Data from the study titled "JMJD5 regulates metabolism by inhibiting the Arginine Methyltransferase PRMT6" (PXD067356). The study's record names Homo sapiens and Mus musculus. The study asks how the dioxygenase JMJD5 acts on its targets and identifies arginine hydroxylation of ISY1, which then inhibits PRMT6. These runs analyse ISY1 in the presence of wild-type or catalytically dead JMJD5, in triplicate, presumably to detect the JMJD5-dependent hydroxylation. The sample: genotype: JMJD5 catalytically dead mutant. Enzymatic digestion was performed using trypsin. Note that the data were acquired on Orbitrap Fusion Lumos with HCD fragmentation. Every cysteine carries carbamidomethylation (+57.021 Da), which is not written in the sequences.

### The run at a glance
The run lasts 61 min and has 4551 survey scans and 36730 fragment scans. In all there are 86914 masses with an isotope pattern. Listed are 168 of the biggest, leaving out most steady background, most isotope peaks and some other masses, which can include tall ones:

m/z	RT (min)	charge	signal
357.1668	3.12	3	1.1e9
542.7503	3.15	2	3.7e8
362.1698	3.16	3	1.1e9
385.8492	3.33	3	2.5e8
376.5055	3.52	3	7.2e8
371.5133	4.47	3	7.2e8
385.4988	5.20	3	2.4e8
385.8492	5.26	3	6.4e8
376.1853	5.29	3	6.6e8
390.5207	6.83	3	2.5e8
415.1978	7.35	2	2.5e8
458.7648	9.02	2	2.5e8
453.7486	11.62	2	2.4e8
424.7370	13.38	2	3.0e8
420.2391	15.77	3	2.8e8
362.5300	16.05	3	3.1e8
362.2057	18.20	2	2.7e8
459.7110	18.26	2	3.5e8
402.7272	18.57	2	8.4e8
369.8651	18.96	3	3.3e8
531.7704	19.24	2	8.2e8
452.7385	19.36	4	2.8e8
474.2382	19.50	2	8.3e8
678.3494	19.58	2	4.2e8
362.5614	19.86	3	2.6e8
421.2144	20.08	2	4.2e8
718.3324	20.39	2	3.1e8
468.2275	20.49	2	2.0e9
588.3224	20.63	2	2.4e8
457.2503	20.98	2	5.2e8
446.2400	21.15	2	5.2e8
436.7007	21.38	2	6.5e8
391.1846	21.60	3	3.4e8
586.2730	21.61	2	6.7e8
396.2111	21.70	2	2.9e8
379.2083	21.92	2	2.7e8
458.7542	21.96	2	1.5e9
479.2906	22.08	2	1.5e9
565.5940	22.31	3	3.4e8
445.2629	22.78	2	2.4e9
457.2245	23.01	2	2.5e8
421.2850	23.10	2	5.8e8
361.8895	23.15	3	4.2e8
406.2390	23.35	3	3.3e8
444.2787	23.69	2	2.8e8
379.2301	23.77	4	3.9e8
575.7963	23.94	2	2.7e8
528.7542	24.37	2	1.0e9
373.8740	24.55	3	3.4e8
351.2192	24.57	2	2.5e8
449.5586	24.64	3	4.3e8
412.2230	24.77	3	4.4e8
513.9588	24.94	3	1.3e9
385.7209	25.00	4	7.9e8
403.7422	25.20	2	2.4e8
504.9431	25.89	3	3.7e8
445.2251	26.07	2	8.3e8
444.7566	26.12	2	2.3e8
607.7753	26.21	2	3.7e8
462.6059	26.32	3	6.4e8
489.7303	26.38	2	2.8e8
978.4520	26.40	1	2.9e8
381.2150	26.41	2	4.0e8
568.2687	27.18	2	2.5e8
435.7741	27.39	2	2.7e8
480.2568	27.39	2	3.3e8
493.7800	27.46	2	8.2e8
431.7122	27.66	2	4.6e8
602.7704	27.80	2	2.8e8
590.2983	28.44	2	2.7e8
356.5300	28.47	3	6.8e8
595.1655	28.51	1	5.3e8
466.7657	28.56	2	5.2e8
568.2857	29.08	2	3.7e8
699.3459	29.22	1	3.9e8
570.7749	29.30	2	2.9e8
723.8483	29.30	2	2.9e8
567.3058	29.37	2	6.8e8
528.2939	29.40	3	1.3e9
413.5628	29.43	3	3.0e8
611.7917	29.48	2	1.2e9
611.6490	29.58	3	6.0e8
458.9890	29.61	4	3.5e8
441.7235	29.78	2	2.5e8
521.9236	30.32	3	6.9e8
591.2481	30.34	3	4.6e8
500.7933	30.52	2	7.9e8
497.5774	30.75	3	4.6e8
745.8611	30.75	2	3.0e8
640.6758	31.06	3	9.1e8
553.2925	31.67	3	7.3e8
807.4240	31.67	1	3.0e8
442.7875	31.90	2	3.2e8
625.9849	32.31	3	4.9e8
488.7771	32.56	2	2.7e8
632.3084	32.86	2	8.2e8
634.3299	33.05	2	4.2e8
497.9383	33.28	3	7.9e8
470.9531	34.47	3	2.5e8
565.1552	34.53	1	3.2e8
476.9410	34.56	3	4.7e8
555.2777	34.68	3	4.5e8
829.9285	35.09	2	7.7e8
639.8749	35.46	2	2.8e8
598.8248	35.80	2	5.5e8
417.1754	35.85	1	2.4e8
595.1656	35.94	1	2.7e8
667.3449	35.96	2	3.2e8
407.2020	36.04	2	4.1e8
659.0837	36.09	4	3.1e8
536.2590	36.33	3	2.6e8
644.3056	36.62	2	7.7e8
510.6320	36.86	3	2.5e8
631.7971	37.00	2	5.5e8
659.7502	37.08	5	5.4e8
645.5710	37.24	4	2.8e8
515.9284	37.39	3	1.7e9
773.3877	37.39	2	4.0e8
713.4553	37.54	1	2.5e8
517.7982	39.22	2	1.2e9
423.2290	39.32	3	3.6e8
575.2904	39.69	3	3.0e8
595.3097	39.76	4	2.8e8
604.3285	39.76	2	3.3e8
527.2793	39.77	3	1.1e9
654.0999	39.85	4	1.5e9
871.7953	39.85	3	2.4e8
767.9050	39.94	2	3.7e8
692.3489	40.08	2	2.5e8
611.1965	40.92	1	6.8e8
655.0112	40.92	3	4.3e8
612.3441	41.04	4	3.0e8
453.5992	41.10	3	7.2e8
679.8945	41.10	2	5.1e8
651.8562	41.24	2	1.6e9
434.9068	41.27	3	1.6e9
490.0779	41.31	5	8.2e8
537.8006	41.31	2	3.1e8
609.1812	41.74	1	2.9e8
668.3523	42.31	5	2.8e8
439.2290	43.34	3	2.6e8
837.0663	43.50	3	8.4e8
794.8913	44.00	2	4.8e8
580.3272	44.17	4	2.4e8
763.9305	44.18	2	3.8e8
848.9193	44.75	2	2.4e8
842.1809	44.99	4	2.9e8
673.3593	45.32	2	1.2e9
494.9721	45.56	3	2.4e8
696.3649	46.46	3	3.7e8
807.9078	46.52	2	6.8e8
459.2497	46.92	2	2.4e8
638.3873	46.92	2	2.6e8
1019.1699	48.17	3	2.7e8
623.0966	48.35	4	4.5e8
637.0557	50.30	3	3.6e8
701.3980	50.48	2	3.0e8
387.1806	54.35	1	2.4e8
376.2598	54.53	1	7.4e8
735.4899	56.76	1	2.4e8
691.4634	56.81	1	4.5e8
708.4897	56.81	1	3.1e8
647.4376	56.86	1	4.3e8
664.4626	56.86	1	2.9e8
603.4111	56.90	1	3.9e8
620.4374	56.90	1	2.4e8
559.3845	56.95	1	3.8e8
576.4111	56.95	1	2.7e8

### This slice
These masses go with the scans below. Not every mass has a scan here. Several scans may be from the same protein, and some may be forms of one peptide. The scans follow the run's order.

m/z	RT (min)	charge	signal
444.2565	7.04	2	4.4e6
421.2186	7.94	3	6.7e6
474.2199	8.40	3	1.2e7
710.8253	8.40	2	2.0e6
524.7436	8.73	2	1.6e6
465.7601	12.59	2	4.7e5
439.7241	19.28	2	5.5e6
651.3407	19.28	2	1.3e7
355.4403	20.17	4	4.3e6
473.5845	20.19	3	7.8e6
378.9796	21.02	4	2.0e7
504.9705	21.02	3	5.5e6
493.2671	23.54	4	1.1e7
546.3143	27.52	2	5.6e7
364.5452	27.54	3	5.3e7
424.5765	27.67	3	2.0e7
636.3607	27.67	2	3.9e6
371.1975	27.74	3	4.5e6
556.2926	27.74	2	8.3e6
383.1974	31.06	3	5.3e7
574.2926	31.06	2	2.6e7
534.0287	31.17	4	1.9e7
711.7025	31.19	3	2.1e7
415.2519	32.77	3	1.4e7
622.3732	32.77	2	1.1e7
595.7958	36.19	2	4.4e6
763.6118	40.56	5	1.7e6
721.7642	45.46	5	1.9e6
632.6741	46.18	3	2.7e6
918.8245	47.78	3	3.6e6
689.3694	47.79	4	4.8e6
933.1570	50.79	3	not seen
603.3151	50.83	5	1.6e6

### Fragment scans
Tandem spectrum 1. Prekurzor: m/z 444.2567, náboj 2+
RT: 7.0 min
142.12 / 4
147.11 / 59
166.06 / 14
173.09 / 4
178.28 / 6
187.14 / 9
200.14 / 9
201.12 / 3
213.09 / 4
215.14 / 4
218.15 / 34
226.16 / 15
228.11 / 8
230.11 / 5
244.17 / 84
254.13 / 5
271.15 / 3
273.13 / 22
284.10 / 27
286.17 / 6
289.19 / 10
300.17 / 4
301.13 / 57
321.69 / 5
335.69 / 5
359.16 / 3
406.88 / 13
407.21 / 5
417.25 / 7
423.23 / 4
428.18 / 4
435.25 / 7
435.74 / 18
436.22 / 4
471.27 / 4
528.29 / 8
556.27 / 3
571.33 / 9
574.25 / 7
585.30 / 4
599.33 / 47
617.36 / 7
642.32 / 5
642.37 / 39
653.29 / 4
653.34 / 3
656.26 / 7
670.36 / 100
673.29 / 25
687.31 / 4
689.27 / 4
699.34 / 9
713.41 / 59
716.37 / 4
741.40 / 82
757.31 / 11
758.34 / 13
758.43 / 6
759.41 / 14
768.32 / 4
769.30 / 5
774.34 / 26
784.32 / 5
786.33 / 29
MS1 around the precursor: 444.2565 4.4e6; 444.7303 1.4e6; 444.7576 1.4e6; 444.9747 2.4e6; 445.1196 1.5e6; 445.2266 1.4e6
Annotated peaks:
- 147.11: y1+
- 218.15: y2+
- 289.19: y3+
- 417.25: y5+
- 617.36: y7+
- 271.15: b2+
- 471.27: b4+
- 528.29: b5+
- 599.33: b6+
- 300.17: b6++
- 670.36: b7+
- 335.69: b7++
- 741.40: b8+
- 200.14: y2-H2O+
- 201.12: y2-NH3+
- 254.13: b2-NH3+
- 653.34: b7-NH3+
- 571.33: a6+
- 642.37: a7+
- 713.41: a8+
- 435.25: precursor-H2O++
- 435.74: precursor-NH3++
First choice: NRSIGAAAK - very strong, 99%
From: Heat shock 70 kDa protein 4 (HSPA4, P34932)

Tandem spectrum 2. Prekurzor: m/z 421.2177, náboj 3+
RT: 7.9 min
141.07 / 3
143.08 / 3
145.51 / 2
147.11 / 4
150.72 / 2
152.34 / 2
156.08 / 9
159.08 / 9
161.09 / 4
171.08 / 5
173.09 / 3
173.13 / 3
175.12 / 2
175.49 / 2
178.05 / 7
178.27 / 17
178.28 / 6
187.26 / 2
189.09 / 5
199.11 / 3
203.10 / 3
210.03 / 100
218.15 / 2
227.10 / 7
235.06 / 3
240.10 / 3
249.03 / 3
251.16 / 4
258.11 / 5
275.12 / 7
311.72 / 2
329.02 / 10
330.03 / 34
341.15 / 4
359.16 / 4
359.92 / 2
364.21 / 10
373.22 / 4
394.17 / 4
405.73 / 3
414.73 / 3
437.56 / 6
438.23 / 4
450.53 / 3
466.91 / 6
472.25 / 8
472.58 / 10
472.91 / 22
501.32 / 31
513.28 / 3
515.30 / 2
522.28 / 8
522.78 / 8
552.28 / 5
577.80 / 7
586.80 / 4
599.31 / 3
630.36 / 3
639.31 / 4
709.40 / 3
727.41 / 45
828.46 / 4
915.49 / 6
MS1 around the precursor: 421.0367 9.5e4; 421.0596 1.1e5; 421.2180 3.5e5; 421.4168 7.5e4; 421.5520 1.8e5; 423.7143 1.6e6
Annotated peaks:
- 147.11: y1+
- 501.32: y4+
- 251.16: y4++
- 630.36: y5+
- 727.41: y6+
- 364.21: y6++
- 828.46: y7+
- 414.73: y7++
- 915.49: y8+
- 552.28: y10++
- 159.08: b2+
- 709.40: y6-H2O+
- 405.73: y7-H2O++
- 586.80: y11-H2O++
- 141.07: b2-H2O+
First choice: ASSTSTPEPTRK - very strong, 99%
From: Protein enabled homolog (ENAH, Q8N8S7)

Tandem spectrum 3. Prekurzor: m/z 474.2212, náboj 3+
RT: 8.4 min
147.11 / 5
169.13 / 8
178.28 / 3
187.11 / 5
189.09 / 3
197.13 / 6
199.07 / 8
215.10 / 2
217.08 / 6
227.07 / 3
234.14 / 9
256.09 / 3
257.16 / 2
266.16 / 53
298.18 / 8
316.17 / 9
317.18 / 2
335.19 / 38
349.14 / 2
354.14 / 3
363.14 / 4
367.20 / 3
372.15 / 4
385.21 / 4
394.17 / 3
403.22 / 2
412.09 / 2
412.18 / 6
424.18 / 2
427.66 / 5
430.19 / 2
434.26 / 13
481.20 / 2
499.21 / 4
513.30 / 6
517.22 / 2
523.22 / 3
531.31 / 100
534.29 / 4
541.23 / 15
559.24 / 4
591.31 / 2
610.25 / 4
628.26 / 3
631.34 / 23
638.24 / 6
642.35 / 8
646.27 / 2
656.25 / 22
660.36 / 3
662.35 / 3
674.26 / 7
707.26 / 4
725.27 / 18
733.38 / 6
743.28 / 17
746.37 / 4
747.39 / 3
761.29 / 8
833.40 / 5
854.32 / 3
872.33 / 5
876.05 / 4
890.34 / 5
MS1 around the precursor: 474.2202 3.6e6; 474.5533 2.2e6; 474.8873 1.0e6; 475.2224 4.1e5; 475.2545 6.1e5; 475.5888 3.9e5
Annotated peaks:
- 147.11: y1+
- 234.14: y2+
- 335.19: y3+
- 434.26: y4+
- 531.31: y5+
- 266.16: y5++
- 660.36: y6+
- 747.39: y7+
- 430.19: b4+
- 559.24: b5+
- 674.26: b6+
- 761.29: b7+
- 890.34: b8+
- 317.18: y3-H2O+
- 513.30: y5-H2O+
- 257.16: y5-H2O++
- 642.35: y6-H2O+
- 227.07: b2-H2O+
- 412.18: b4-H2O+
- 541.23: b5-H2O+
- 656.25: b6-H2O+
- 743.28: b7-H2O+
- 372.15: b7-H2O++
- 872.33: b8-H2O+
- 217.08: a2+
- 646.27: a6+
- 169.13: int(PV-CO)
- 189.09: int(TS)
- 197.13: int(PV)
- 298.18: int(PVT)
- 385.21: int(PVTS)
First choice: EDKGEDSEPVTSK - very strong, 99%
From: Protein enabled homolog (ENAH, Q8N8S7)

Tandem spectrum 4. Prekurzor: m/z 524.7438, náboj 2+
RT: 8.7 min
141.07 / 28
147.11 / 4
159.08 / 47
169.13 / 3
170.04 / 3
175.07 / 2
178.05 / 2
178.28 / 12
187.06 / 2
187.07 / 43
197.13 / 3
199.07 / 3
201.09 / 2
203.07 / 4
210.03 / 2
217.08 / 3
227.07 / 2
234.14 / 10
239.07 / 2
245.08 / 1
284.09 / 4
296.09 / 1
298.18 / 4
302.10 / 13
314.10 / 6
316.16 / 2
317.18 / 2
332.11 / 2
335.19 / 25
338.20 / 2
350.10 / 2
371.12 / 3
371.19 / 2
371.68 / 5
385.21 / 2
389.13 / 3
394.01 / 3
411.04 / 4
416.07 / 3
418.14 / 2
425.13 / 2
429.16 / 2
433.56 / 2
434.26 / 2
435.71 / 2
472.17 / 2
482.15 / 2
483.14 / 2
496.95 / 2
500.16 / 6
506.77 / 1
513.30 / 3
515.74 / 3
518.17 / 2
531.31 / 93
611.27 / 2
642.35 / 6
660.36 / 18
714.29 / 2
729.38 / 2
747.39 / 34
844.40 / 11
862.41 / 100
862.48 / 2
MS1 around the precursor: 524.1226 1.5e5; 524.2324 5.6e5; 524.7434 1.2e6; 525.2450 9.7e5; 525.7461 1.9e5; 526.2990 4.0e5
Against scan 3, the neutral mass is about 372.17 Da lighter. Recurring here: that scan's y1+, y2+, y3+, y4+, y5+, y6+ and y7+. Moved by the same mass: that scan's b5+ to 187.07 (b2+ here), b6+ to 302.10 (b3+ here), b7+ to 389.13 (b4+ here), b8+ to 518.17 (b5+ here).
Annotated peaks:
- 147.11: y1+
- 234.14: y2+
- 335.19: y3+
- 434.26: y4+
- 531.31: y5+
- 660.36: y6+
- 747.39: y7+
- 862.41: y8+
- 187.07: b2+
- 302.10: b3+
- 389.13: b4+
- 518.17: b5+
- 714.29: b7+
- 317.18: y3-H2O+
- 513.30: y5-H2O+
- 642.35: y6-H2O+
- 729.38: y7-H2O+
- 844.40: y8-H2O+
- 284.09: b3-H2O+
- 371.12: b4-H2O+
- 500.16: b5-H2O+
- 159.08: a2+
- 515.74: precursor-H2O++
- 169.13: int(PV-CO)
- 175.07: int(DS-CO)
- 197.13: int(PV)
- 199.07: int(SE-H2O)
- 203.07: int(DS)
- 217.08: int(SE)
- 227.07: int(ED-H2O)
- 245.08: int(ED)
- 298.18: int(PVT)
- 314.10: int(EDS-H2O)
- 332.11: int(EDS)
- 385.21: int(PVTS)
- 429.16: int(DSEP)
First choice: GEDSEPVTSK - very strong, 99%
From: Protein enabled homolog (ENAH, Q8N8S7)

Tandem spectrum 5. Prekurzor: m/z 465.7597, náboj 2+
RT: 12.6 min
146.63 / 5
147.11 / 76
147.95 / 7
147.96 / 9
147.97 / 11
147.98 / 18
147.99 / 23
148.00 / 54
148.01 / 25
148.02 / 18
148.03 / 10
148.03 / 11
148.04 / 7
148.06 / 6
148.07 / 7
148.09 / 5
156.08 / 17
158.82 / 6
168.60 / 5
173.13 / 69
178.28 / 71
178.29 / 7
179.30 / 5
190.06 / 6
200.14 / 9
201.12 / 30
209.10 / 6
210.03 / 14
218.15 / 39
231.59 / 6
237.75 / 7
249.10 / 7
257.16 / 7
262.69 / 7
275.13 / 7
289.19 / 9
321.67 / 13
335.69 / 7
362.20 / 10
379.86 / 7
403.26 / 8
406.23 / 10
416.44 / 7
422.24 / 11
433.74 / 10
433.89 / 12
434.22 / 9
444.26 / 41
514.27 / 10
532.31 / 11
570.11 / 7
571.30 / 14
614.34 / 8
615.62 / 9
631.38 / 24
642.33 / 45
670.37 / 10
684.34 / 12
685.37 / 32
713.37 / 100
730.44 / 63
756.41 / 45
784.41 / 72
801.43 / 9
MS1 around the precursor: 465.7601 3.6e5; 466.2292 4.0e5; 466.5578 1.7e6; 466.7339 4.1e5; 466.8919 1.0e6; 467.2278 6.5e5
Relative to scan 1, the neutral mass is about 43.01 Da heavier. The peaks in common include that scan's y1+, y2+ and y3+. Shifted by that mass, divided by the ion's charge: that scan's b4+ to 514.27, b5+ to 571.30, b6+ to 642.33, b6++ to 321.67, b7+ to 713.37.
Annotated peaks:
- 147.11: y1+
- 218.15: y2+
- 289.19: y3+
- 514.27: b4+
- 571.30: b5+
- 642.33: b6+
- 321.67: b6++
- 713.37: b7+
- 784.41: b8+
- 200.14: y2-H2O+
- 201.12: y2-NH3+
- 614.34: a6+
- 685.37: a7+
- 756.41: a8+
First choice: (+43.01)-NRSIGAAAK - weak, 55%
From: Heat shock 70 kDa protein 4 (HSPA4, P34932), if the peptide is right

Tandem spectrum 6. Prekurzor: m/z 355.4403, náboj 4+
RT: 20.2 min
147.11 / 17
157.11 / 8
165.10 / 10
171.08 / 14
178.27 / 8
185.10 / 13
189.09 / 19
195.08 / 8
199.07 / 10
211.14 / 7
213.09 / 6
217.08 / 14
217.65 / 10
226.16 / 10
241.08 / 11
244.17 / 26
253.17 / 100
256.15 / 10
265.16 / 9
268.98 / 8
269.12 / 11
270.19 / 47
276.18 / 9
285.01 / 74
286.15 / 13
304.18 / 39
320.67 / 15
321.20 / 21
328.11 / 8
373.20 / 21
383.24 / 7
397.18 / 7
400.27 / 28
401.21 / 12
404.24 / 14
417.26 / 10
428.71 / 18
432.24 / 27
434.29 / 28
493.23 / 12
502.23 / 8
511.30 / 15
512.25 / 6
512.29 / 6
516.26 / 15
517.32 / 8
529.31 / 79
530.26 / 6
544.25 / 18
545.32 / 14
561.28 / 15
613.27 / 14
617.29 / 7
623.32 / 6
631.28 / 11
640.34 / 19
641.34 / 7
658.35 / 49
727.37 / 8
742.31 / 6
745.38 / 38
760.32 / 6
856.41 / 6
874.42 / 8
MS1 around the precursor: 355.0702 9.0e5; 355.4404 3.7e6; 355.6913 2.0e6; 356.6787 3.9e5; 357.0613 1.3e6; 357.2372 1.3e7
Annotated peaks:
- 147.11: y1+
- 244.17: y2+
- 400.27: y3+
- 529.31: y4+
- 265.16: y4++
- 658.35: y5+
- 745.38: y6+
- 373.20: y6++
- 874.42: y7+
- 270.19: b2+
- 417.26: b3+
- 545.32: b4+
- 226.16: y2-H2O+
- 383.24: y3-NH3+
- 511.30: y4-H2O+
- 512.29: y4-NH3+
- 256.15: y4-H2O++
- 640.34: y5-H2O+
- 320.67: y5-H2O++
- 727.37: y6-H2O+
- 856.41: y7-H2O+
- 428.71: y7-H2O++
- 493.23: y8-NH3++
- 253.17: b2-NH3+
- 517.32: a4+
- 189.09: int(ES-CO)
- 199.07: int(ES-H2O)
- 217.08: int(ES)
- 276.18: int(RF-CO)
- 286.15: int(ER)
- 304.18: int(RF)
- 432.24: int(RFQ)
- 502.23: int(SEER)
- 512.25: int(EERP)
- 561.28: int(RFQE)
First choice: IRFQESEERPK - very strong, 99%
From: Heat shock 70 kDa protein 4 (HSPA4, P34932)

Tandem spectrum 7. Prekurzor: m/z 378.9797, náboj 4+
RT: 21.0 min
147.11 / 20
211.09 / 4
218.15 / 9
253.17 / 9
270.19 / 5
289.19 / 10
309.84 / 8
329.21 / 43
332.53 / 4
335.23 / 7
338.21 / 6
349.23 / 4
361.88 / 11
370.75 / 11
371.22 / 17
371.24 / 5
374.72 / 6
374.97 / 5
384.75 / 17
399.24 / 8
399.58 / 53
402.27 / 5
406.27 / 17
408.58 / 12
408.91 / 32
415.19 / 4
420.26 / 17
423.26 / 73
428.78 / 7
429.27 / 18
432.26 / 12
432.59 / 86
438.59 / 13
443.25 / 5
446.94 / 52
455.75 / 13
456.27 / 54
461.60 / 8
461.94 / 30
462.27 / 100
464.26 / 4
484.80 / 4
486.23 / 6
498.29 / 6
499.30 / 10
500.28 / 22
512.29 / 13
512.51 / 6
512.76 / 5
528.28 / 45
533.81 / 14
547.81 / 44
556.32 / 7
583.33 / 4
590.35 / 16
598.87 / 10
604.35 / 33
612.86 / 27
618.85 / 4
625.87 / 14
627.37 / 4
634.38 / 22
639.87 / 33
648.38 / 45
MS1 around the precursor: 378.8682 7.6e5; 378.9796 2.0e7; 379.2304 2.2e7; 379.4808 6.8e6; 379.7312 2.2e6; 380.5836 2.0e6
Annotated peaks:
- 147.11: y1+
- 218.15: y2+
- 289.19: y3+
- 402.27: y4+
- 329.21: y9+++
- 270.19: b2+
- 399.24: b3+
- 528.28: b4+
- 464.26: b7++
- 309.84: b7+++
- 556.32: b9++
- 371.22: b9+++
- 612.86: b10++
- 408.91: b10+++
- 648.38: b11++
- 432.59: b11+++
- 456.27: b12+++
- 484.80: y9-NH3++
- 253.17: b2-NH3+
- 455.75: b7-NH3++
- 512.29: b8-NH3++
- 547.81: b9-NH3++
- 604.35: b10-NH3++
- 639.87: b11-NH3++
- 371.24: a3+
- 500.28: a4+
- 374.72: precursor-NH3++++
- 415.19: int(REE)
- 374.97: precursor-NH3++++ isotope
First choice: LREESRRLALAAK - very strong, 99%
From: Ankyrin repeat domain-containing protein 17 (ANKRD17, O75179)

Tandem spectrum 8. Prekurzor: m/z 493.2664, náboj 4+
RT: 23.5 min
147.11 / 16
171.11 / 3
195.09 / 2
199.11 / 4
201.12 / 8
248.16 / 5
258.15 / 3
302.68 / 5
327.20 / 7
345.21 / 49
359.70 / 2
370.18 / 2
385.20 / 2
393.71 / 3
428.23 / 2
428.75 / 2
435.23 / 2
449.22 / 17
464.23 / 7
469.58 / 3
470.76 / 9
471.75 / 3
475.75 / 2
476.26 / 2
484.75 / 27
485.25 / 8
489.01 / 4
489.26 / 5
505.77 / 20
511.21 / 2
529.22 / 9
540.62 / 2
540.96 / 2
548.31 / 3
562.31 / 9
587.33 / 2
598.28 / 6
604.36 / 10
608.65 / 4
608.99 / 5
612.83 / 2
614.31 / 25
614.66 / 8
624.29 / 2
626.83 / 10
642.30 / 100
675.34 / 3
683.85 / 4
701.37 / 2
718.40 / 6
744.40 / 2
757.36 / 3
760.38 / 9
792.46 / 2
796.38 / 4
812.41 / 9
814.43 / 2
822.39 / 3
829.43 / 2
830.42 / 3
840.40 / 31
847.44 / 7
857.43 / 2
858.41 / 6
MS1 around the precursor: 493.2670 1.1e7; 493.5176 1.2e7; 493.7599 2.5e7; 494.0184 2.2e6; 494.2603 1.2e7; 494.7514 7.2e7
Annotated peaks:
- 147.11: y1+
- 604.36: y5+
- 302.68: y5++
- 718.40: y6+
- 359.70: y6++
- 847.44: y7+
- 385.20: b7++
- 449.22: b8++
- 505.77: b9++
- 562.31: b10++
- 626.83: b11++
- 683.85: b12++
- 540.62: b14+++
- 608.65: b16+++
- 587.33: y5-NH3+
- 701.37: y6-NH3+
- 829.43: y7-H2O+
- 830.42: y7-NH3+
- 675.34: b12-NH3++
- 489.01: precursor-NH3++++
- 489.26: precursor-NH3++++ isotope
- 540.96: b14+++ isotope
- 608.99: b16+++ isotope
First choice: RGNNRNGQLLENPRFGK - very strong, 99%
From: Phosphatidylinositol-3,5-bisphosphate 3-phosphatase MTMR4 (MTMR4, Q9NYA4)

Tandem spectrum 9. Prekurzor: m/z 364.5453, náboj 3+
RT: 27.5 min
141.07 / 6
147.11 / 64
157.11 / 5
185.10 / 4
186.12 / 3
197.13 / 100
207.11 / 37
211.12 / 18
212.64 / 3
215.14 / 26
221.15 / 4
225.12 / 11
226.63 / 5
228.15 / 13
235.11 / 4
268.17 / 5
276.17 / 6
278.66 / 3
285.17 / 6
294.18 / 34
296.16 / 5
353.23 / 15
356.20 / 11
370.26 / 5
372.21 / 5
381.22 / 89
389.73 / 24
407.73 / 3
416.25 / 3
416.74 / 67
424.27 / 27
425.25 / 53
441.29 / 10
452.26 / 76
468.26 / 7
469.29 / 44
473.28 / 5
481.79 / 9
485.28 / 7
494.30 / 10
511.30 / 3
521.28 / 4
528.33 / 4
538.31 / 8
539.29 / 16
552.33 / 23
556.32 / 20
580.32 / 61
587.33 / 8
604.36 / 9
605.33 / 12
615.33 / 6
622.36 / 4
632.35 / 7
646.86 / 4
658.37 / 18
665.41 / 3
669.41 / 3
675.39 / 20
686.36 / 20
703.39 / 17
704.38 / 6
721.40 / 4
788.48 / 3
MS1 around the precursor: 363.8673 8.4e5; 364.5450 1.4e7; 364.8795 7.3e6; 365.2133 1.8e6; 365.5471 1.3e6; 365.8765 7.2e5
Annotated peaks:
- 147.11: y1+
- 294.18: y2+
- 381.22: y3+
- 494.30: y4+
- 622.36: y5+
- 389.73: y6++
- 425.25: y7++
- 481.79: y8++
- 276.17: y2-H2O+
- 605.33: y5-NH3+
- 416.25: y7-H2O++
- 416.74: y7-NH3++
- 473.28: y8-NH3++
- 225.12: b2-H2O+
- 296.16: b3-H2O+
- 452.26: b4-H2O+
- 226.63: b4-H2O++
- 580.32: b5-H2O+
- 215.14: a2+
- 207.11: int(SF-CO)
- 228.15: int(AR)
- 235.11: int(SF)
- 285.17: int(RQ)
- 356.20: int(ARQ)
- 469.29: int(LARQ)
- 485.28: int(RQIS)
First choice: ELARQISFK - very strong, 99%
From: Ubiquitin-conjugating enzyme E2 J1 (UBE2J1, Q9Y385)

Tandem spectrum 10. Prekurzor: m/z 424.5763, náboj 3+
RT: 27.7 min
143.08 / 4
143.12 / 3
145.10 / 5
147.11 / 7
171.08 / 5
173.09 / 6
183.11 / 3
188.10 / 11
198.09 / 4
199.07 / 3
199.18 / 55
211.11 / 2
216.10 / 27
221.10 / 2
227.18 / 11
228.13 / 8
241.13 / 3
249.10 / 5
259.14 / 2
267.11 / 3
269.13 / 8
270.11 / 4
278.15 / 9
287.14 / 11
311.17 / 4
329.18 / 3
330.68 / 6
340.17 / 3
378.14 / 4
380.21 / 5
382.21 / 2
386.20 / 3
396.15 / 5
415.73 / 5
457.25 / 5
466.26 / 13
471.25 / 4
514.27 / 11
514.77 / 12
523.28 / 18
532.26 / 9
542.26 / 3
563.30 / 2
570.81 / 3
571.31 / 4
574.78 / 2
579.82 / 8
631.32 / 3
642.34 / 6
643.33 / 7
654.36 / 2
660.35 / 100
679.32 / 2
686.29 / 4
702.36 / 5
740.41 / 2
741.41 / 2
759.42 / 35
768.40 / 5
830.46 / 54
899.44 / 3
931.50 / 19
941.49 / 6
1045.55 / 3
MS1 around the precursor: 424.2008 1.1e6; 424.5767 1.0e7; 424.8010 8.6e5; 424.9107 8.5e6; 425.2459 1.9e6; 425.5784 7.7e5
Annotated peaks:
- 147.11: y1+
- 278.15: y2+
- 563.30: y4+
- 660.35: y5+
- 330.68: y5++
- 759.42: y6+
- 380.21: y6++
- 830.46: y7+
- 415.73: y7++
- 931.50: y8+
- 466.26: y8++
- 311.17: y8+++
- 1045.55: y9+
- 523.28: y9++
- 579.82: y10++
- 227.18: b2+
- 642.34: y5-H2O+
- 643.33: y5-NH3+
- 741.41: y6-H2O+
- 457.25: y8-H2O++
- 514.27: y9-H2O++
- 514.77: y9-NH3++
- 570.81: y10-H2O++
- 571.31: y10-NH3++
- 199.18: a2+
- 145.10: int(TA-CO)
- 173.09: int(TA)
- 188.10: int(NT-CO)
- 198.09: int(NT-H2O)
- 216.10: int(NT)
- 228.13: int(LN)
- 269.13: int(NTA-H2O)
- 287.14: int(NTA)
- 329.18: int(LNT)
- 386.20: int(NTAV)
First choice: LLNTAVPREMK - very strong, 99%
From: Phosphatidylinositol-3,5-bisphosphate 3-phosphatase MTMR4 (MTMR4, Q9NYA4)

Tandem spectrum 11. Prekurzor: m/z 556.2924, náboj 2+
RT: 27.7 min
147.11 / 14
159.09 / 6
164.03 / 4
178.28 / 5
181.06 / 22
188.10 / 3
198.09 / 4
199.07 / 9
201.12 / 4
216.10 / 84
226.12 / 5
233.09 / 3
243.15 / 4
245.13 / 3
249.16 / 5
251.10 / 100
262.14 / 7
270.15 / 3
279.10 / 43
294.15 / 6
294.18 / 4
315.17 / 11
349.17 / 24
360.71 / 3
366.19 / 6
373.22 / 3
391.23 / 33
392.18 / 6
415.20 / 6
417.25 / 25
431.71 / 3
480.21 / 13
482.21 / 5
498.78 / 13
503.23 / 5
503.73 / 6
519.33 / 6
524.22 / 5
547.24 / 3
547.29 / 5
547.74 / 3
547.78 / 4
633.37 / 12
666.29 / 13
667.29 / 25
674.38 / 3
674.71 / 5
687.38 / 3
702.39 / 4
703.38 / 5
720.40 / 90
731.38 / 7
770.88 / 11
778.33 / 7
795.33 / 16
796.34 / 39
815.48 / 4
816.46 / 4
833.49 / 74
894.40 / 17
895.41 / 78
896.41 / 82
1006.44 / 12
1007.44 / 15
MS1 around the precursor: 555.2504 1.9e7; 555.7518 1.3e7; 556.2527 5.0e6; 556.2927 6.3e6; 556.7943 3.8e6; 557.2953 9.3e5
Annotated peaks:
- 147.11: y1+
- 294.18: y2+
- 391.23: y3+
- 519.33: y4+
- 633.37: y5+
- 720.40: y6+
- 360.71: y6++
- 833.49: y7+
- 417.25: y7++
- 498.78: y8++
- 279.10: b2+
- 392.18: b3+
- 373.22: y3-H2O+
- 702.39: y6-H2O+
- 703.38: y6-NH3+
- 815.48: y7-H2O+
- 816.46: y7-NH3+
- 251.10: a2+
- 547.29: precursor-H2O++
- 547.78: precursor-NH3++
- 201.12: int(LS)
- 243.15: int(NK)
- 245.13: int(PF)
First choice: DYLSNKPFK - very strong, 99%
From: Phosphatidylinositol-3,5-bisphosphate 3-phosphatase MTMR4 (MTMR4, Q9NYA4)
Probable second peptide in the scan: SQVEWMSDK (2+), giving b2+ 216.10, y2+ 262.14, b3+ 315.17, y3+ 349.17, y4+ 480.21, y5+ 666.29, y6+ 795.33, y7+ 894.40

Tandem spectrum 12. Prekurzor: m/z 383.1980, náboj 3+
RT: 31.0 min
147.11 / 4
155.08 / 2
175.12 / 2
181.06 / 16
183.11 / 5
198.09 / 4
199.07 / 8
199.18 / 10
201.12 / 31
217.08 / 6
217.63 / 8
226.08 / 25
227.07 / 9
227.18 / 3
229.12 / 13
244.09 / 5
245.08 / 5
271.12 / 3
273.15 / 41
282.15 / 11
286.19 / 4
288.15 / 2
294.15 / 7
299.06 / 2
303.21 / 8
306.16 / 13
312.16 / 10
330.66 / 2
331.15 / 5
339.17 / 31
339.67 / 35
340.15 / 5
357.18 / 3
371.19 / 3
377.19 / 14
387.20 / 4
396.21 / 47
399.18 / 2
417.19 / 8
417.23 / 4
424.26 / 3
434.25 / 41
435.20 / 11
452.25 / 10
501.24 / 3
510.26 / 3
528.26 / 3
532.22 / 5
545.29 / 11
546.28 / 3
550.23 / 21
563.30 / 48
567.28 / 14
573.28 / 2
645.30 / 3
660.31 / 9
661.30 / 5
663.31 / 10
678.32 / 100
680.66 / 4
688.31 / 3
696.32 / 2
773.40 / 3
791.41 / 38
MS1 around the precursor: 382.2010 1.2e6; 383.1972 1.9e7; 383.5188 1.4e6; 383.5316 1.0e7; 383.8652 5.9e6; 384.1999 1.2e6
Annotated peaks:
- 147.11: y1+
- 303.21: y2+
- 434.25: y3+
- 217.63: y3++
- 563.30: y4+
- 282.15: y4++
- 678.32: y5+
- 339.67: y5++
- 791.41: y6+
- 396.21: y6++
- 510.26: y8++
- 244.09: b2+
- 357.18: b3+
- 501.24: b8++
- 286.19: y2-NH3+
- 417.23: y3-NH3+
- 545.29: y4-H2O+
- 546.28: y4-NH3+
- 273.15: y4-H2O++
- 660.31: y5-H2O+
- 661.30: y5-NH3+
- 330.66: y5-H2O++
- 331.15: y5-NH3++
- 773.40: y6-H2O+
- 387.20: y6-H2O++
- 226.08: b2-H2O+
- 227.07: b2-NH3+
- 339.17: b3-H2O+
- 340.15: b3-NH3+
- 452.25: b4-H2O+
- 567.28: b5-H2O+
- 696.32: b6-H2O+
- 377.19: precursor-H2O+++
- 199.18: int(IL-CO)
- 201.12: int(DI-CO)
- 217.08: int(DE-CO)
- 227.18: int(IL)
- 229.12: int(DI)
- 245.08: int(DE)
- 288.15: int(MR)
- 399.18: int(EMR-H2O)
- 417.19: int(EMR)
- 532.22: int(DEMR)
First choice: QDILDEMRK - very strong, 99%
From: Protein enabled homolog (ENAH, Q8N8S7)

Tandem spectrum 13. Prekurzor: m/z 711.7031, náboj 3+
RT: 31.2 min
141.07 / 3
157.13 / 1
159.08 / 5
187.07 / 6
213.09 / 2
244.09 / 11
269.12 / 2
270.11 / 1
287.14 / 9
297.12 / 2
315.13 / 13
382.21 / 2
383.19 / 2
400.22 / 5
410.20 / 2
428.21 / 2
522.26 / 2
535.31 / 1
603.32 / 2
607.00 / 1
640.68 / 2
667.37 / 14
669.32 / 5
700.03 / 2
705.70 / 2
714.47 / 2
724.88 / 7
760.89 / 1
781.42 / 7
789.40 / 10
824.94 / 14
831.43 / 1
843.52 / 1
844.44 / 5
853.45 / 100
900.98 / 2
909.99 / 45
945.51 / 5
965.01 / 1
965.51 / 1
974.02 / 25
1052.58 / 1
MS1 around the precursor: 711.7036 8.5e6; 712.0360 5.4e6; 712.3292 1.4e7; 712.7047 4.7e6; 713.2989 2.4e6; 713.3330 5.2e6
Annotated peaks:
- 714.47: y6+
- 843.52: y7+
- 535.31: y9++
- 667.37: y11++
- 724.88: y12++
- 781.42: y13++
- 824.94: y14++
- 853.45: y15++
- 909.99: y16++
- 945.51: y17++
- 974.02: y18++
- 187.07: b2+
- 244.09: b3+
- 315.13: b4+
- 428.21: b5+
- 1052.58: y9-NH3+
- 844.44: y15-H2O++
- 900.98: y16-H2O++
- 965.01: y18-H2O++
- 965.51: y18-NH3++
- 297.12: b4-H2O+
- 410.20: b5-H2O+
- 159.08: a2+
- 287.14: a4+
- 400.22: a5+
- 705.70: precursor-H2O+++
First choice: GEGAIGSLDYTPEERRALAK - very strong, 99%
From: Ubiquitin-conjugating enzyme E2 J1 (UBE2J1, Q9Y385)

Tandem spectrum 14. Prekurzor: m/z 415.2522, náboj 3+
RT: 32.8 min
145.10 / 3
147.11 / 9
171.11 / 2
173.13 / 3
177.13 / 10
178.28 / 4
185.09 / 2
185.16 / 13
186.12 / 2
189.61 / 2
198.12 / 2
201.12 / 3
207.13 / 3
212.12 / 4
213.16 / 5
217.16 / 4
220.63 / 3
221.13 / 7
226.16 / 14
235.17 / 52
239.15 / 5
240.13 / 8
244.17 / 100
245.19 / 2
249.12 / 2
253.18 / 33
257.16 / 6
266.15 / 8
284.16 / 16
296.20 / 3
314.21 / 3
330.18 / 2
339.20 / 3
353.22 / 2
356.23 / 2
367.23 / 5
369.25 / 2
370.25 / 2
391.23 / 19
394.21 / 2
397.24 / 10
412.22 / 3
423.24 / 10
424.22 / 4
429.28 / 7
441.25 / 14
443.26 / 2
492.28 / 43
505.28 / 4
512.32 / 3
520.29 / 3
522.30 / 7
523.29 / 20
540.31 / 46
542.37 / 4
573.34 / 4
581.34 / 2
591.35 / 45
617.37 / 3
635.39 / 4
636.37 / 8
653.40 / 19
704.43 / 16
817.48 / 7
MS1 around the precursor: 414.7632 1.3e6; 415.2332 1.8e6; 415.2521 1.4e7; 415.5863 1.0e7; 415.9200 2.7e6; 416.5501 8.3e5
Annotated peaks:
- 147.11: y1+
- 244.17: y2+
- 391.23: y3+
- 492.28: y4+
- 591.35: y5+
- 704.43: y6+
- 257.16: b2+
- 441.25: b4+
- 221.13: b4++
- 540.31: b5+
- 653.40: b6+
- 226.16: y2-H2O+
- 573.34: y5-H2O+
- 239.15: b2-H2O+
- 240.13: b2-NH3+
- 423.24: b4-H2O+
- 424.22: b4-NH3+
- 212.12: b4-H2O++
- 522.30: b5-H2O+
- 523.29: b5-NH3+
- 635.39: b6-H2O+
- 636.37: b6-NH3+
- 512.32: a5+
- 173.13: int(VT-CO)
- 185.09: int(PS)
- 185.16: int(VL-CO)
- 201.12: int(VT)
- 213.16: int(VL)
- 249.12: int(TF)
- 266.15: int(PSV-H2O)
- 284.16: int(PSV)
- 296.20: int(LVT-H2O)
- 314.21: int(LVT)
- 397.24: int(PSVL)
- 412.22: int(QPSV)
First choice: KQPSVLVTFPK - very strong, 99%
From: Ankyrin repeat domain-containing protein 17 (ANKRD17, O75179)

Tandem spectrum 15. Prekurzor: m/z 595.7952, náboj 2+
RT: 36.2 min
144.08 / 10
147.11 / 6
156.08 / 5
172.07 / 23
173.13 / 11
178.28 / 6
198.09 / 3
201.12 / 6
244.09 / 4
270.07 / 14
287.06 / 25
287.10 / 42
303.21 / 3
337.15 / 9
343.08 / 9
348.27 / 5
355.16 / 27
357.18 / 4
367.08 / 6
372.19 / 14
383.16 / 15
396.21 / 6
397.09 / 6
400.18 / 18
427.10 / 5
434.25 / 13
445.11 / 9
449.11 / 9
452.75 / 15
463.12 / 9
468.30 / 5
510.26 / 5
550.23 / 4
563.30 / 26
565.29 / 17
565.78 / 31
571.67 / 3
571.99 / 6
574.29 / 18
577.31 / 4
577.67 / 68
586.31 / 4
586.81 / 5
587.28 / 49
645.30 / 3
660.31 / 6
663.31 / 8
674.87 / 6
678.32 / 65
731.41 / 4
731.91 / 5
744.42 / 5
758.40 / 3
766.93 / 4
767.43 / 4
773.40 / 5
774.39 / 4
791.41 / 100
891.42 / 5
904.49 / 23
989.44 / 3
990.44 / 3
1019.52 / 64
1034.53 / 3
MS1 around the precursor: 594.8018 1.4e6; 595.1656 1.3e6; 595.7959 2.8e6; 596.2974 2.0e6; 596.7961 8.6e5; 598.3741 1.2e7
Relative to scan 12, the neutral mass is about 43.00 Da heavier. Recurring here: that scan's y1+, y2+, y3+, y4+, y5+, y6+, y6++ and y8++. Shifted by that mass: that scan's b2+ to 287.10, b3+ to 400.18.
Annotated peaks:
- 147.11: y1+
- 303.21: y2+
- 434.25: y3+
- 563.30: y4+
- 678.32: y5+
- 791.41: y6+
- 396.21: y6++
- 904.49: y7+
- 452.75: y7++
- 1019.52: y8+
- 510.26: y8++
- 172.07: b1+
- 287.10: b2+
- 400.18: b3+
- 660.31: y5-H2O+
- 773.40: y6-H2O+
- 270.07: b2-NH3+
- 383.16: b3-NH3+
- 144.08: a1+
- 372.19: a3+
- 587.28: precursor-NH3++
First choice: (+43.01)-QDILDEMRK - strong, 85%
From: Protein enabled homolog (ENAH, Q8N8S7)

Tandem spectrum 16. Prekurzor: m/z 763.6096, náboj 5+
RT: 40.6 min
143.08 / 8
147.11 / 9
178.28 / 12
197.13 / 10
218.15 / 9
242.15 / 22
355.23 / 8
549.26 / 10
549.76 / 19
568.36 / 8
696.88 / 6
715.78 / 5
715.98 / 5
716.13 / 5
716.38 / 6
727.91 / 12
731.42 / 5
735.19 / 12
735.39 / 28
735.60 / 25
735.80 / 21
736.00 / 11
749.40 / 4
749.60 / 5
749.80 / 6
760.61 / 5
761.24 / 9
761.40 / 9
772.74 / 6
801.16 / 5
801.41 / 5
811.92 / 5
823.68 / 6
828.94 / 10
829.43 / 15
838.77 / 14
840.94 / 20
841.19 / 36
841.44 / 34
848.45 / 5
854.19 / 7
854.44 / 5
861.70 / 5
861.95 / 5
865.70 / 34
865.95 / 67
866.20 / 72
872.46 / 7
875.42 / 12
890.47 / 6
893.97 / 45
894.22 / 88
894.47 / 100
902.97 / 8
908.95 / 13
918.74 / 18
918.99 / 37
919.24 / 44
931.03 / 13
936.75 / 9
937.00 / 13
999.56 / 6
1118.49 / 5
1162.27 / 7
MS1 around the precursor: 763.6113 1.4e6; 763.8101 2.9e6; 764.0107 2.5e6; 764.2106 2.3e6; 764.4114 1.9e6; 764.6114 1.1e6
Annotated peaks:
- 147.11: y1+
- 218.15: y2+
- 727.91: y13++
- 828.94: y15++
- 908.95: y16++
- 735.19: y33^5
- 143.08: b2+
- 242.15: b3+
- 355.23: b4+
- 931.03: b18++
- 999.56: b19++
- 735.39: y33^5 isotope
- 735.60: y33^5 2nd isotope
- 735.80: y33^5 3rd isotope
- 829.43: y15++ isotope
First choice: AAVLVANTVDREGRPVLVHCSDGWDRTPQIVALAK - strong, 90%
From: Phosphatidylinositol-3,5-bisphosphate 3-phosphatase MTMR4 (MTMR4, Q9NYA4)

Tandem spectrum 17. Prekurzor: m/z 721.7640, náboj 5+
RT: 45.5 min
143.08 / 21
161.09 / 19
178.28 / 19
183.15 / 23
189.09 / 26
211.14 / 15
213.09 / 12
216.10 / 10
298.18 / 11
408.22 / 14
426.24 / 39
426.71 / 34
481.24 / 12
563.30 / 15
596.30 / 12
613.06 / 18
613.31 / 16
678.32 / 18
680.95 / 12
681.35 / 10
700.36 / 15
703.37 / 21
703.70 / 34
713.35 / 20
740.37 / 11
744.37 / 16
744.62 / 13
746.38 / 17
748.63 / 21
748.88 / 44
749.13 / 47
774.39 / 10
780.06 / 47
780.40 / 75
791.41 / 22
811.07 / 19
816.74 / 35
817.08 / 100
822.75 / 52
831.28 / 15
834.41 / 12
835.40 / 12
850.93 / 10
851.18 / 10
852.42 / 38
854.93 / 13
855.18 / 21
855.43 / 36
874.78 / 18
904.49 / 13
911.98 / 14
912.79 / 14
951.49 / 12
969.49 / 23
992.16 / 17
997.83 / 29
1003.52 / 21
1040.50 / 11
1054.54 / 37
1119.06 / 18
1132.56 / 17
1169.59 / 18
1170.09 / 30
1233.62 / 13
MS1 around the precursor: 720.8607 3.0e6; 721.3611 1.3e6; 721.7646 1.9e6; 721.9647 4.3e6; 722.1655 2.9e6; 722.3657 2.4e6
Compared with scan 12, this peptide measures about 2457.21 Da heavier. The peaks in common include scan 12's y4+, y5+ and y6+.
Annotated peaks:
- 563.30: y4+
- 678.32: y5+
- 791.41: y6+
- 904.49: y7+
- 911.98: y14++
- 969.49: y15++
- 1054.54: y17++
- 703.37: y17+++
- 1119.06: y18++
- 746.38: y18+++
- 1169.59: y19++
- 780.06: y19+++
- 1233.62: y20++
- 822.75: y20+++
- 874.78: y22+++
- 912.79: y23+++
- 997.83: y26+++
- 189.09: b2+
- 1040.50: b11+
- 774.39: y6-NH3+
- 596.30: b6-H2O+
- 780.40: b8-H2O+
- 161.09: a2+
- 183.15: int(PL-CO)
- 211.14: int(PL)
- 216.10: int(SQ)
- 298.18: int(PLS)
- 426.24: int(PLSQ)
- 703.70: y17+++ isotope
- 1170.09: y19++ isotope
First choice: STPLSQPSANGVQTEGLDYDRLKQDILDEMRK - strong, 90%
From: Protein enabled homolog (ENAH, Q8N8S7)

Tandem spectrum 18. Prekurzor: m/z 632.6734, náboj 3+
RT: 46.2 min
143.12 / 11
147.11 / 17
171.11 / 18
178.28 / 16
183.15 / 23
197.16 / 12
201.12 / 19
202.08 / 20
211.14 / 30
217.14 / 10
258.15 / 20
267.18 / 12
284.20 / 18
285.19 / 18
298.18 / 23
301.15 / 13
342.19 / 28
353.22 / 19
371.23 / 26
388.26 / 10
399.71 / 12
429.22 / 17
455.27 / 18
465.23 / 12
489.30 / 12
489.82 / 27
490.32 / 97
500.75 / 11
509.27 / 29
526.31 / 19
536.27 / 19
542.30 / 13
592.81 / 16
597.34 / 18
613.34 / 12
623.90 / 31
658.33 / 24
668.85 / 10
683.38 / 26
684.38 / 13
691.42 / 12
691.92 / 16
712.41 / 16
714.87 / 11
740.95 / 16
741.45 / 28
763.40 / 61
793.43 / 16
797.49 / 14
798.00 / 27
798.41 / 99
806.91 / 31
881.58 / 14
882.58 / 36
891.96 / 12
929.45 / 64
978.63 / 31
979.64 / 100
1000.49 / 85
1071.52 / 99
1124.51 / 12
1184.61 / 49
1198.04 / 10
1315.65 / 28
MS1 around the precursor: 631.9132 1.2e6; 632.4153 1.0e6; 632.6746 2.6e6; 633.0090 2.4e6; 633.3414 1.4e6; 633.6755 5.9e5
Annotated peaks:
- 147.11: y1+
- 388.26: y4+
- 489.30: y5+
- 683.38: y7+
- 798.41: y8+
- 399.71: y8++
- 929.45: y9+
- 465.23: y9++
- 1000.49: y10+
- 500.75: y10++
- 1071.52: y11+
- 536.27: y11++
- 1184.61: y12+
- 592.81: y12++
- 1315.65: y13+
- 658.33: y13++
- 714.87: y14++
- 763.40: y15++
- 806.91: y16++
- 891.96: y18++
- 171.11: b2+
- 284.20: b3+
- 371.23: b4+
- 712.41: b7+
- 353.22: b4-H2O+
- 143.12: a2+
- 183.15: int(PL-CO)
- 201.12: int(IS)
- 211.14: int(PL)
- 258.15: int(GIS)
- 298.18: int(ISP)
- 342.19: int(PLM)
- 429.22: int(SPLM)
- 455.27: int(PLML)
- 526.31: int(PLMLA)
- 597.34: int(PLMLAA)
First choice: LGISPLMLAAMN(+0.98)GHTAAVK - very strong, 98%
From: Ankyrin repeat domain-containing protein 17 (ANKRD17, O75179)

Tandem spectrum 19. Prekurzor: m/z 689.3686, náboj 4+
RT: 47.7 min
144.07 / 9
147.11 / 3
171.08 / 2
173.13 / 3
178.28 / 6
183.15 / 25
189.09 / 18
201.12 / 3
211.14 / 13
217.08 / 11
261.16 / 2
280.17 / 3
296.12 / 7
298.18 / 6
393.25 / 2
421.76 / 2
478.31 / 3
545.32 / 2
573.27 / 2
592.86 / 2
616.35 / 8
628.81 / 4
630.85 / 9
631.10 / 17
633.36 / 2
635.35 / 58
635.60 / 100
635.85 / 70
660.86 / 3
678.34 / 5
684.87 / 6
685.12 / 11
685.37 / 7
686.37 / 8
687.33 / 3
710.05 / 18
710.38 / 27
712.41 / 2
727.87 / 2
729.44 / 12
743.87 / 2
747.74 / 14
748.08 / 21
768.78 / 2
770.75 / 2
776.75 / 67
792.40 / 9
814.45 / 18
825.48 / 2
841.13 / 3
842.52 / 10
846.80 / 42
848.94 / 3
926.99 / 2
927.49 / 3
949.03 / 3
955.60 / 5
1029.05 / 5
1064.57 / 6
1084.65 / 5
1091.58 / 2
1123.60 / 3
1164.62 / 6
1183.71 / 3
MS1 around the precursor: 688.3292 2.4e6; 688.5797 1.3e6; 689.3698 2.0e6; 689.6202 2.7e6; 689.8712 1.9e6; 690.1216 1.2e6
Annotated peaks:
- 147.11: y1+
- 261.16: y2+
- 545.32: y5+
- 616.35: y6+
- 729.44: y7+
- 842.52: y8+
- 421.76: y8++
- 955.60: y9+
- 478.31: y9++
- 1084.65: y10+
- 1183.71: y11+
- 949.03: y18++
- 1029.05: y19++
- 686.37: y19+++
- 1064.57: y20++
- 710.05: y20+++
- 747.74: y21+++
- 1164.62: y22++
- 776.75: y22+++
- 814.45: y23+++
- 846.80: y24+++
- 635.35: y24++++
- 217.08: b2+
- 712.41: y7-NH3+
- 296.12: b3-H2O+
- 189.09: a2+
- 684.87: precursor-H2O++++
- 685.12: precursor-NH3++++
- 173.13: int(LS-CO)
- 183.15: int(PL-CO)
- 201.12: int(LS)
- 211.14: int(PL)
- 280.17: int(PLS-H2O)
- 298.18: int(PLS)
- 635.60: y24++++ isotope
- 635.85: y24++++ 2nd isotope
- 685.37: precursor-NH3++++ isotope
- 710.38: y20+++ isotope
- 748.08: y21+++ isotope
First choice: DTPLSLACSGGRQEVVELLLARGANK - very strong, 99%
From: Ankyrin repeat domain-containing protein 17 (ANKRD17, O75179)

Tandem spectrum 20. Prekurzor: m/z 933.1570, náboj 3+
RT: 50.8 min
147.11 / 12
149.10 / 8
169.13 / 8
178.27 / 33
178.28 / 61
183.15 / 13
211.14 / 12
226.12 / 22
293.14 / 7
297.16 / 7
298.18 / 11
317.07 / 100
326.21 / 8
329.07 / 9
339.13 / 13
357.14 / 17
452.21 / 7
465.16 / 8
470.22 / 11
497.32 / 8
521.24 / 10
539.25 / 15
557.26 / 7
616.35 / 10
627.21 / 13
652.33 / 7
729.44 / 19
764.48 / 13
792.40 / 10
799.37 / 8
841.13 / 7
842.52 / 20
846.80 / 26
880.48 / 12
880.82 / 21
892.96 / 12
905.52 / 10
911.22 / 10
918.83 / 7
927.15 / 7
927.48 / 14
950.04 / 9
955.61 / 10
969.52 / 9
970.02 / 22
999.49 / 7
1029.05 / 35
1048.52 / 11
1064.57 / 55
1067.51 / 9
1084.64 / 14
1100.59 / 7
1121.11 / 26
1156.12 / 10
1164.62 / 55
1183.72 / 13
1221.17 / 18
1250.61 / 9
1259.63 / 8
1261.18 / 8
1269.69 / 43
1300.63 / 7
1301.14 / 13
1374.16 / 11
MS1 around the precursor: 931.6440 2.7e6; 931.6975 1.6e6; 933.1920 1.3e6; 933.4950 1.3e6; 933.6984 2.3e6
Relative to scan 19, the neutral mass is about 43.00 Da heavier. Shared peaks include that scan's y8+, y9+, y10+, y11+, y19++, y20++, y22++ and y24+++.
Annotated peaks:
- 147.11: y1+
- 616.35: y6+
- 729.44: y7+
- 842.52: y8+
- 955.61: y9+
- 1084.64: y10+
- 1183.72: y11+
- 905.52: y17++
- 1029.05: y19++
- 1064.57: y20++
- 1121.11: y21++
- 1164.62: y22++
- 1221.17: y23++
- 1269.69: y24++
- 846.80: y24+++
- 880.48: y25+++
- 357.14: b3+
- 470.22: b4+
- 557.26: b5+
- 1156.12: y22-NH3++
- 1261.18: y24-NH3++
- 339.13: b3-H2O+
- 452.21: b4-H2O+
- 539.25: b5-H2O+
- 652.33: b6-H2O+
- 799.37: b15-NH3++
- 927.15: precursor-H2O+++
- 927.48: precursor-NH3+++
- 183.15: int(PL-CO)
- 211.14: int(PL)
- 298.18: int(PLS)
- 880.82: y25+++ isotope
First choice: (+43.01)-DTPLSLACSGGRQEVVELLLARGANK - strong, 85%
From: Ankyrin repeat domain-containing protein 17 (ANKRD17, O75179)

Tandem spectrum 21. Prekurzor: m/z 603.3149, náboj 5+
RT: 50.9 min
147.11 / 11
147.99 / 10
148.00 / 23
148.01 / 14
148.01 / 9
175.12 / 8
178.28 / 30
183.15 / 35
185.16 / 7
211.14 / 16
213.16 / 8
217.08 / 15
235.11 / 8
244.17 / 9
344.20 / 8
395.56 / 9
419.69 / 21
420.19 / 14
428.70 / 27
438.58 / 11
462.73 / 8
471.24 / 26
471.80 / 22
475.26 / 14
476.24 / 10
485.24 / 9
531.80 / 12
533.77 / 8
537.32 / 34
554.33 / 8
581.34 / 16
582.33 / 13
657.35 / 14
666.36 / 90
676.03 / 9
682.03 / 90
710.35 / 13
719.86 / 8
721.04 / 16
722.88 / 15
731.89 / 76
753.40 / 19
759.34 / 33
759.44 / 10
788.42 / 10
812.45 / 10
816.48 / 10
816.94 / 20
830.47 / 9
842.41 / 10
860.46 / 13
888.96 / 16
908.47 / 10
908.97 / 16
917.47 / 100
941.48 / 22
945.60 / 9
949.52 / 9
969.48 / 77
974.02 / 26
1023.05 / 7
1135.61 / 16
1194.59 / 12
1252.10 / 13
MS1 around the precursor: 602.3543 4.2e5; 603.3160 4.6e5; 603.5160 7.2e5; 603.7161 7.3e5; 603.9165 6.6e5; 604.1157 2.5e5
Annotated peaks:
- 175.12: y1+
- 244.17: y3++
- 471.80: y8++
- 537.32: y9++
- 666.36: y11++
- 731.89: y12++
- 788.42: y13++
- 816.94: y14++
- 860.46: y15++
- 888.96: y16++
- 917.47: y17++
- 974.02: y18++
- 682.03: y19+++
- 217.08: b2+
- 759.34: b8+
- 428.70: b9++
- 969.48: b10+
- 485.24: b10++
- 533.77: b11++
- 657.35: y11-H2O++
- 722.88: y12-H2O++
- 908.47: y17-H2O++
- 908.97: y17-NH3++
- 419.69: b9-H2O++
- 420.19: b9-NH3++
- 476.24: b10-H2O++
- 710.35: b16-H2O++
- 941.48: a10+
- 183.15: int(PL-CO)
- 211.14: int(PL)
First choice: TDTGRGNGPLPLGGSGLMEEMSALLARRR - very strong, 99%
From: Protein enabled homolog (ENAH, Q8N8S7)

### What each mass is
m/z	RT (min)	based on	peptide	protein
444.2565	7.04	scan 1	NRSIGAAAK	HSPA4
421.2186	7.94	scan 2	ASSTSTPEPTRK	ENAH
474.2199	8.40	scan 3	EDKGEDSEPVTSK	ENAH
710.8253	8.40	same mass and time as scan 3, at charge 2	EDKGEDSEPVTSK	ENAH
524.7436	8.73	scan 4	GEDSEPVTSK	ENAH
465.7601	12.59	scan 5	(+43.01)-NRSIGAAAK (uncertain)	HSPA4, if the peptide is right
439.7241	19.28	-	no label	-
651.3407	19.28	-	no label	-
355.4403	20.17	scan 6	IRFQESEERPK	HSPA4
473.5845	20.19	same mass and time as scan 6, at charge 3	IRFQESEERPK	HSPA4
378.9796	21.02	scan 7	LREESRRLALAAK	ANKRD17
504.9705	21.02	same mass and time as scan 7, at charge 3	LREESRRLALAAK	ANKRD17
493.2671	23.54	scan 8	RGNNRNGQLLENPRFGK	MTMR4
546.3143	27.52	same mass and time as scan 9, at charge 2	ELARQISFK	UBE2J1
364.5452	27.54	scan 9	ELARQISFK	UBE2J1
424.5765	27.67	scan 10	LLNTAVPREMK	MTMR4
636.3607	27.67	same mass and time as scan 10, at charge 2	LLNTAVPREMK	MTMR4
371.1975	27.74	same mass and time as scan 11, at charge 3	DYLSNKPFK	MTMR4
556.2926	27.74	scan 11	DYLSNKPFK	MTMR4
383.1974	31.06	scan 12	QDILDEMRK	ENAH
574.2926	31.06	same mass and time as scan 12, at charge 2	QDILDEMRK	ENAH
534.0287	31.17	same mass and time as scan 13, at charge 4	GEGAIGSLDYTPEERRALAK	UBE2J1
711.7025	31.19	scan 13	GEGAIGSLDYTPEERRALAK	UBE2J1
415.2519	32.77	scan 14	KQPSVLVTFPK	ANKRD17
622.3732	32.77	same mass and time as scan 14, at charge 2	KQPSVLVTFPK	ANKRD17
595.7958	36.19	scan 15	(+43.01)-QDILDEMRK	ENAH
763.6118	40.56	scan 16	AAVLVANTVDREGRPVLVHCSDGWDRTPQIVALAK	MTMR4
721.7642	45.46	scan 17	STPLSQPSANGVQTEGLDYDRLKQDILDEMRK	ENAH
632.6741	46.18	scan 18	LGISPLMLAAMN(+0.98)GHTAAVK	ANKRD17
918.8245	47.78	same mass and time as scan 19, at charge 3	DTPLSLACSGGRQEVVELLLARGANK	ANKRD17
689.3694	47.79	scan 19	DTPLSLACSGGRQEVVELLLARGANK	ANKRD17
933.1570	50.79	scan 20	(+43.01)-DTPLSLACSGGRQEVVELLLARGANK	ANKRD17
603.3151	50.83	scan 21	TDTGRGNGPLPLGGSGLMEEMSALLARRR	ENAH

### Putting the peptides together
- Scans 1 and 6: 2 peptides of Heat shock 70 kDa protein 4 (HSPA4, P34932). These scans cover residues 45-53 and 687-697 of its 840 residues. Scan 5 may belong here too.
- Scans 2, 3, 4, 12, 15, 17 and 21: 6 peptides of Protein enabled homolog (ENAH, Q8N8S7). These scans cover residues 428-456, 471-495 and 537-568 of its 591 residues.
- Scans 7, 14, 18, 19 and 20: 4 peptides of Ankyrin repeat domain-containing protein 17 (ANKRD17, O75179). These scans cover residues 1151-1176, 1217-1235, 1468-1480 and 1651-1661 of its 2603 residues.
- Scans 8, 10, 11 and 16: 4 peptides of Phosphatidylinositol-3,5-bisphosphate 3-phosphatase MTMR4 (MTMR4, Q9NYA4). These scans cover residues 388-422, 685-693, 704-714 and 866-882 of its 1195 residues.
- Scans 9 and 13: 2 peptides of Ubiquitin-conjugating enzyme E2 J1 (UBE2J1, Q9Y385). These scans cover residues 123-142 and 178-186 of its 318 residues.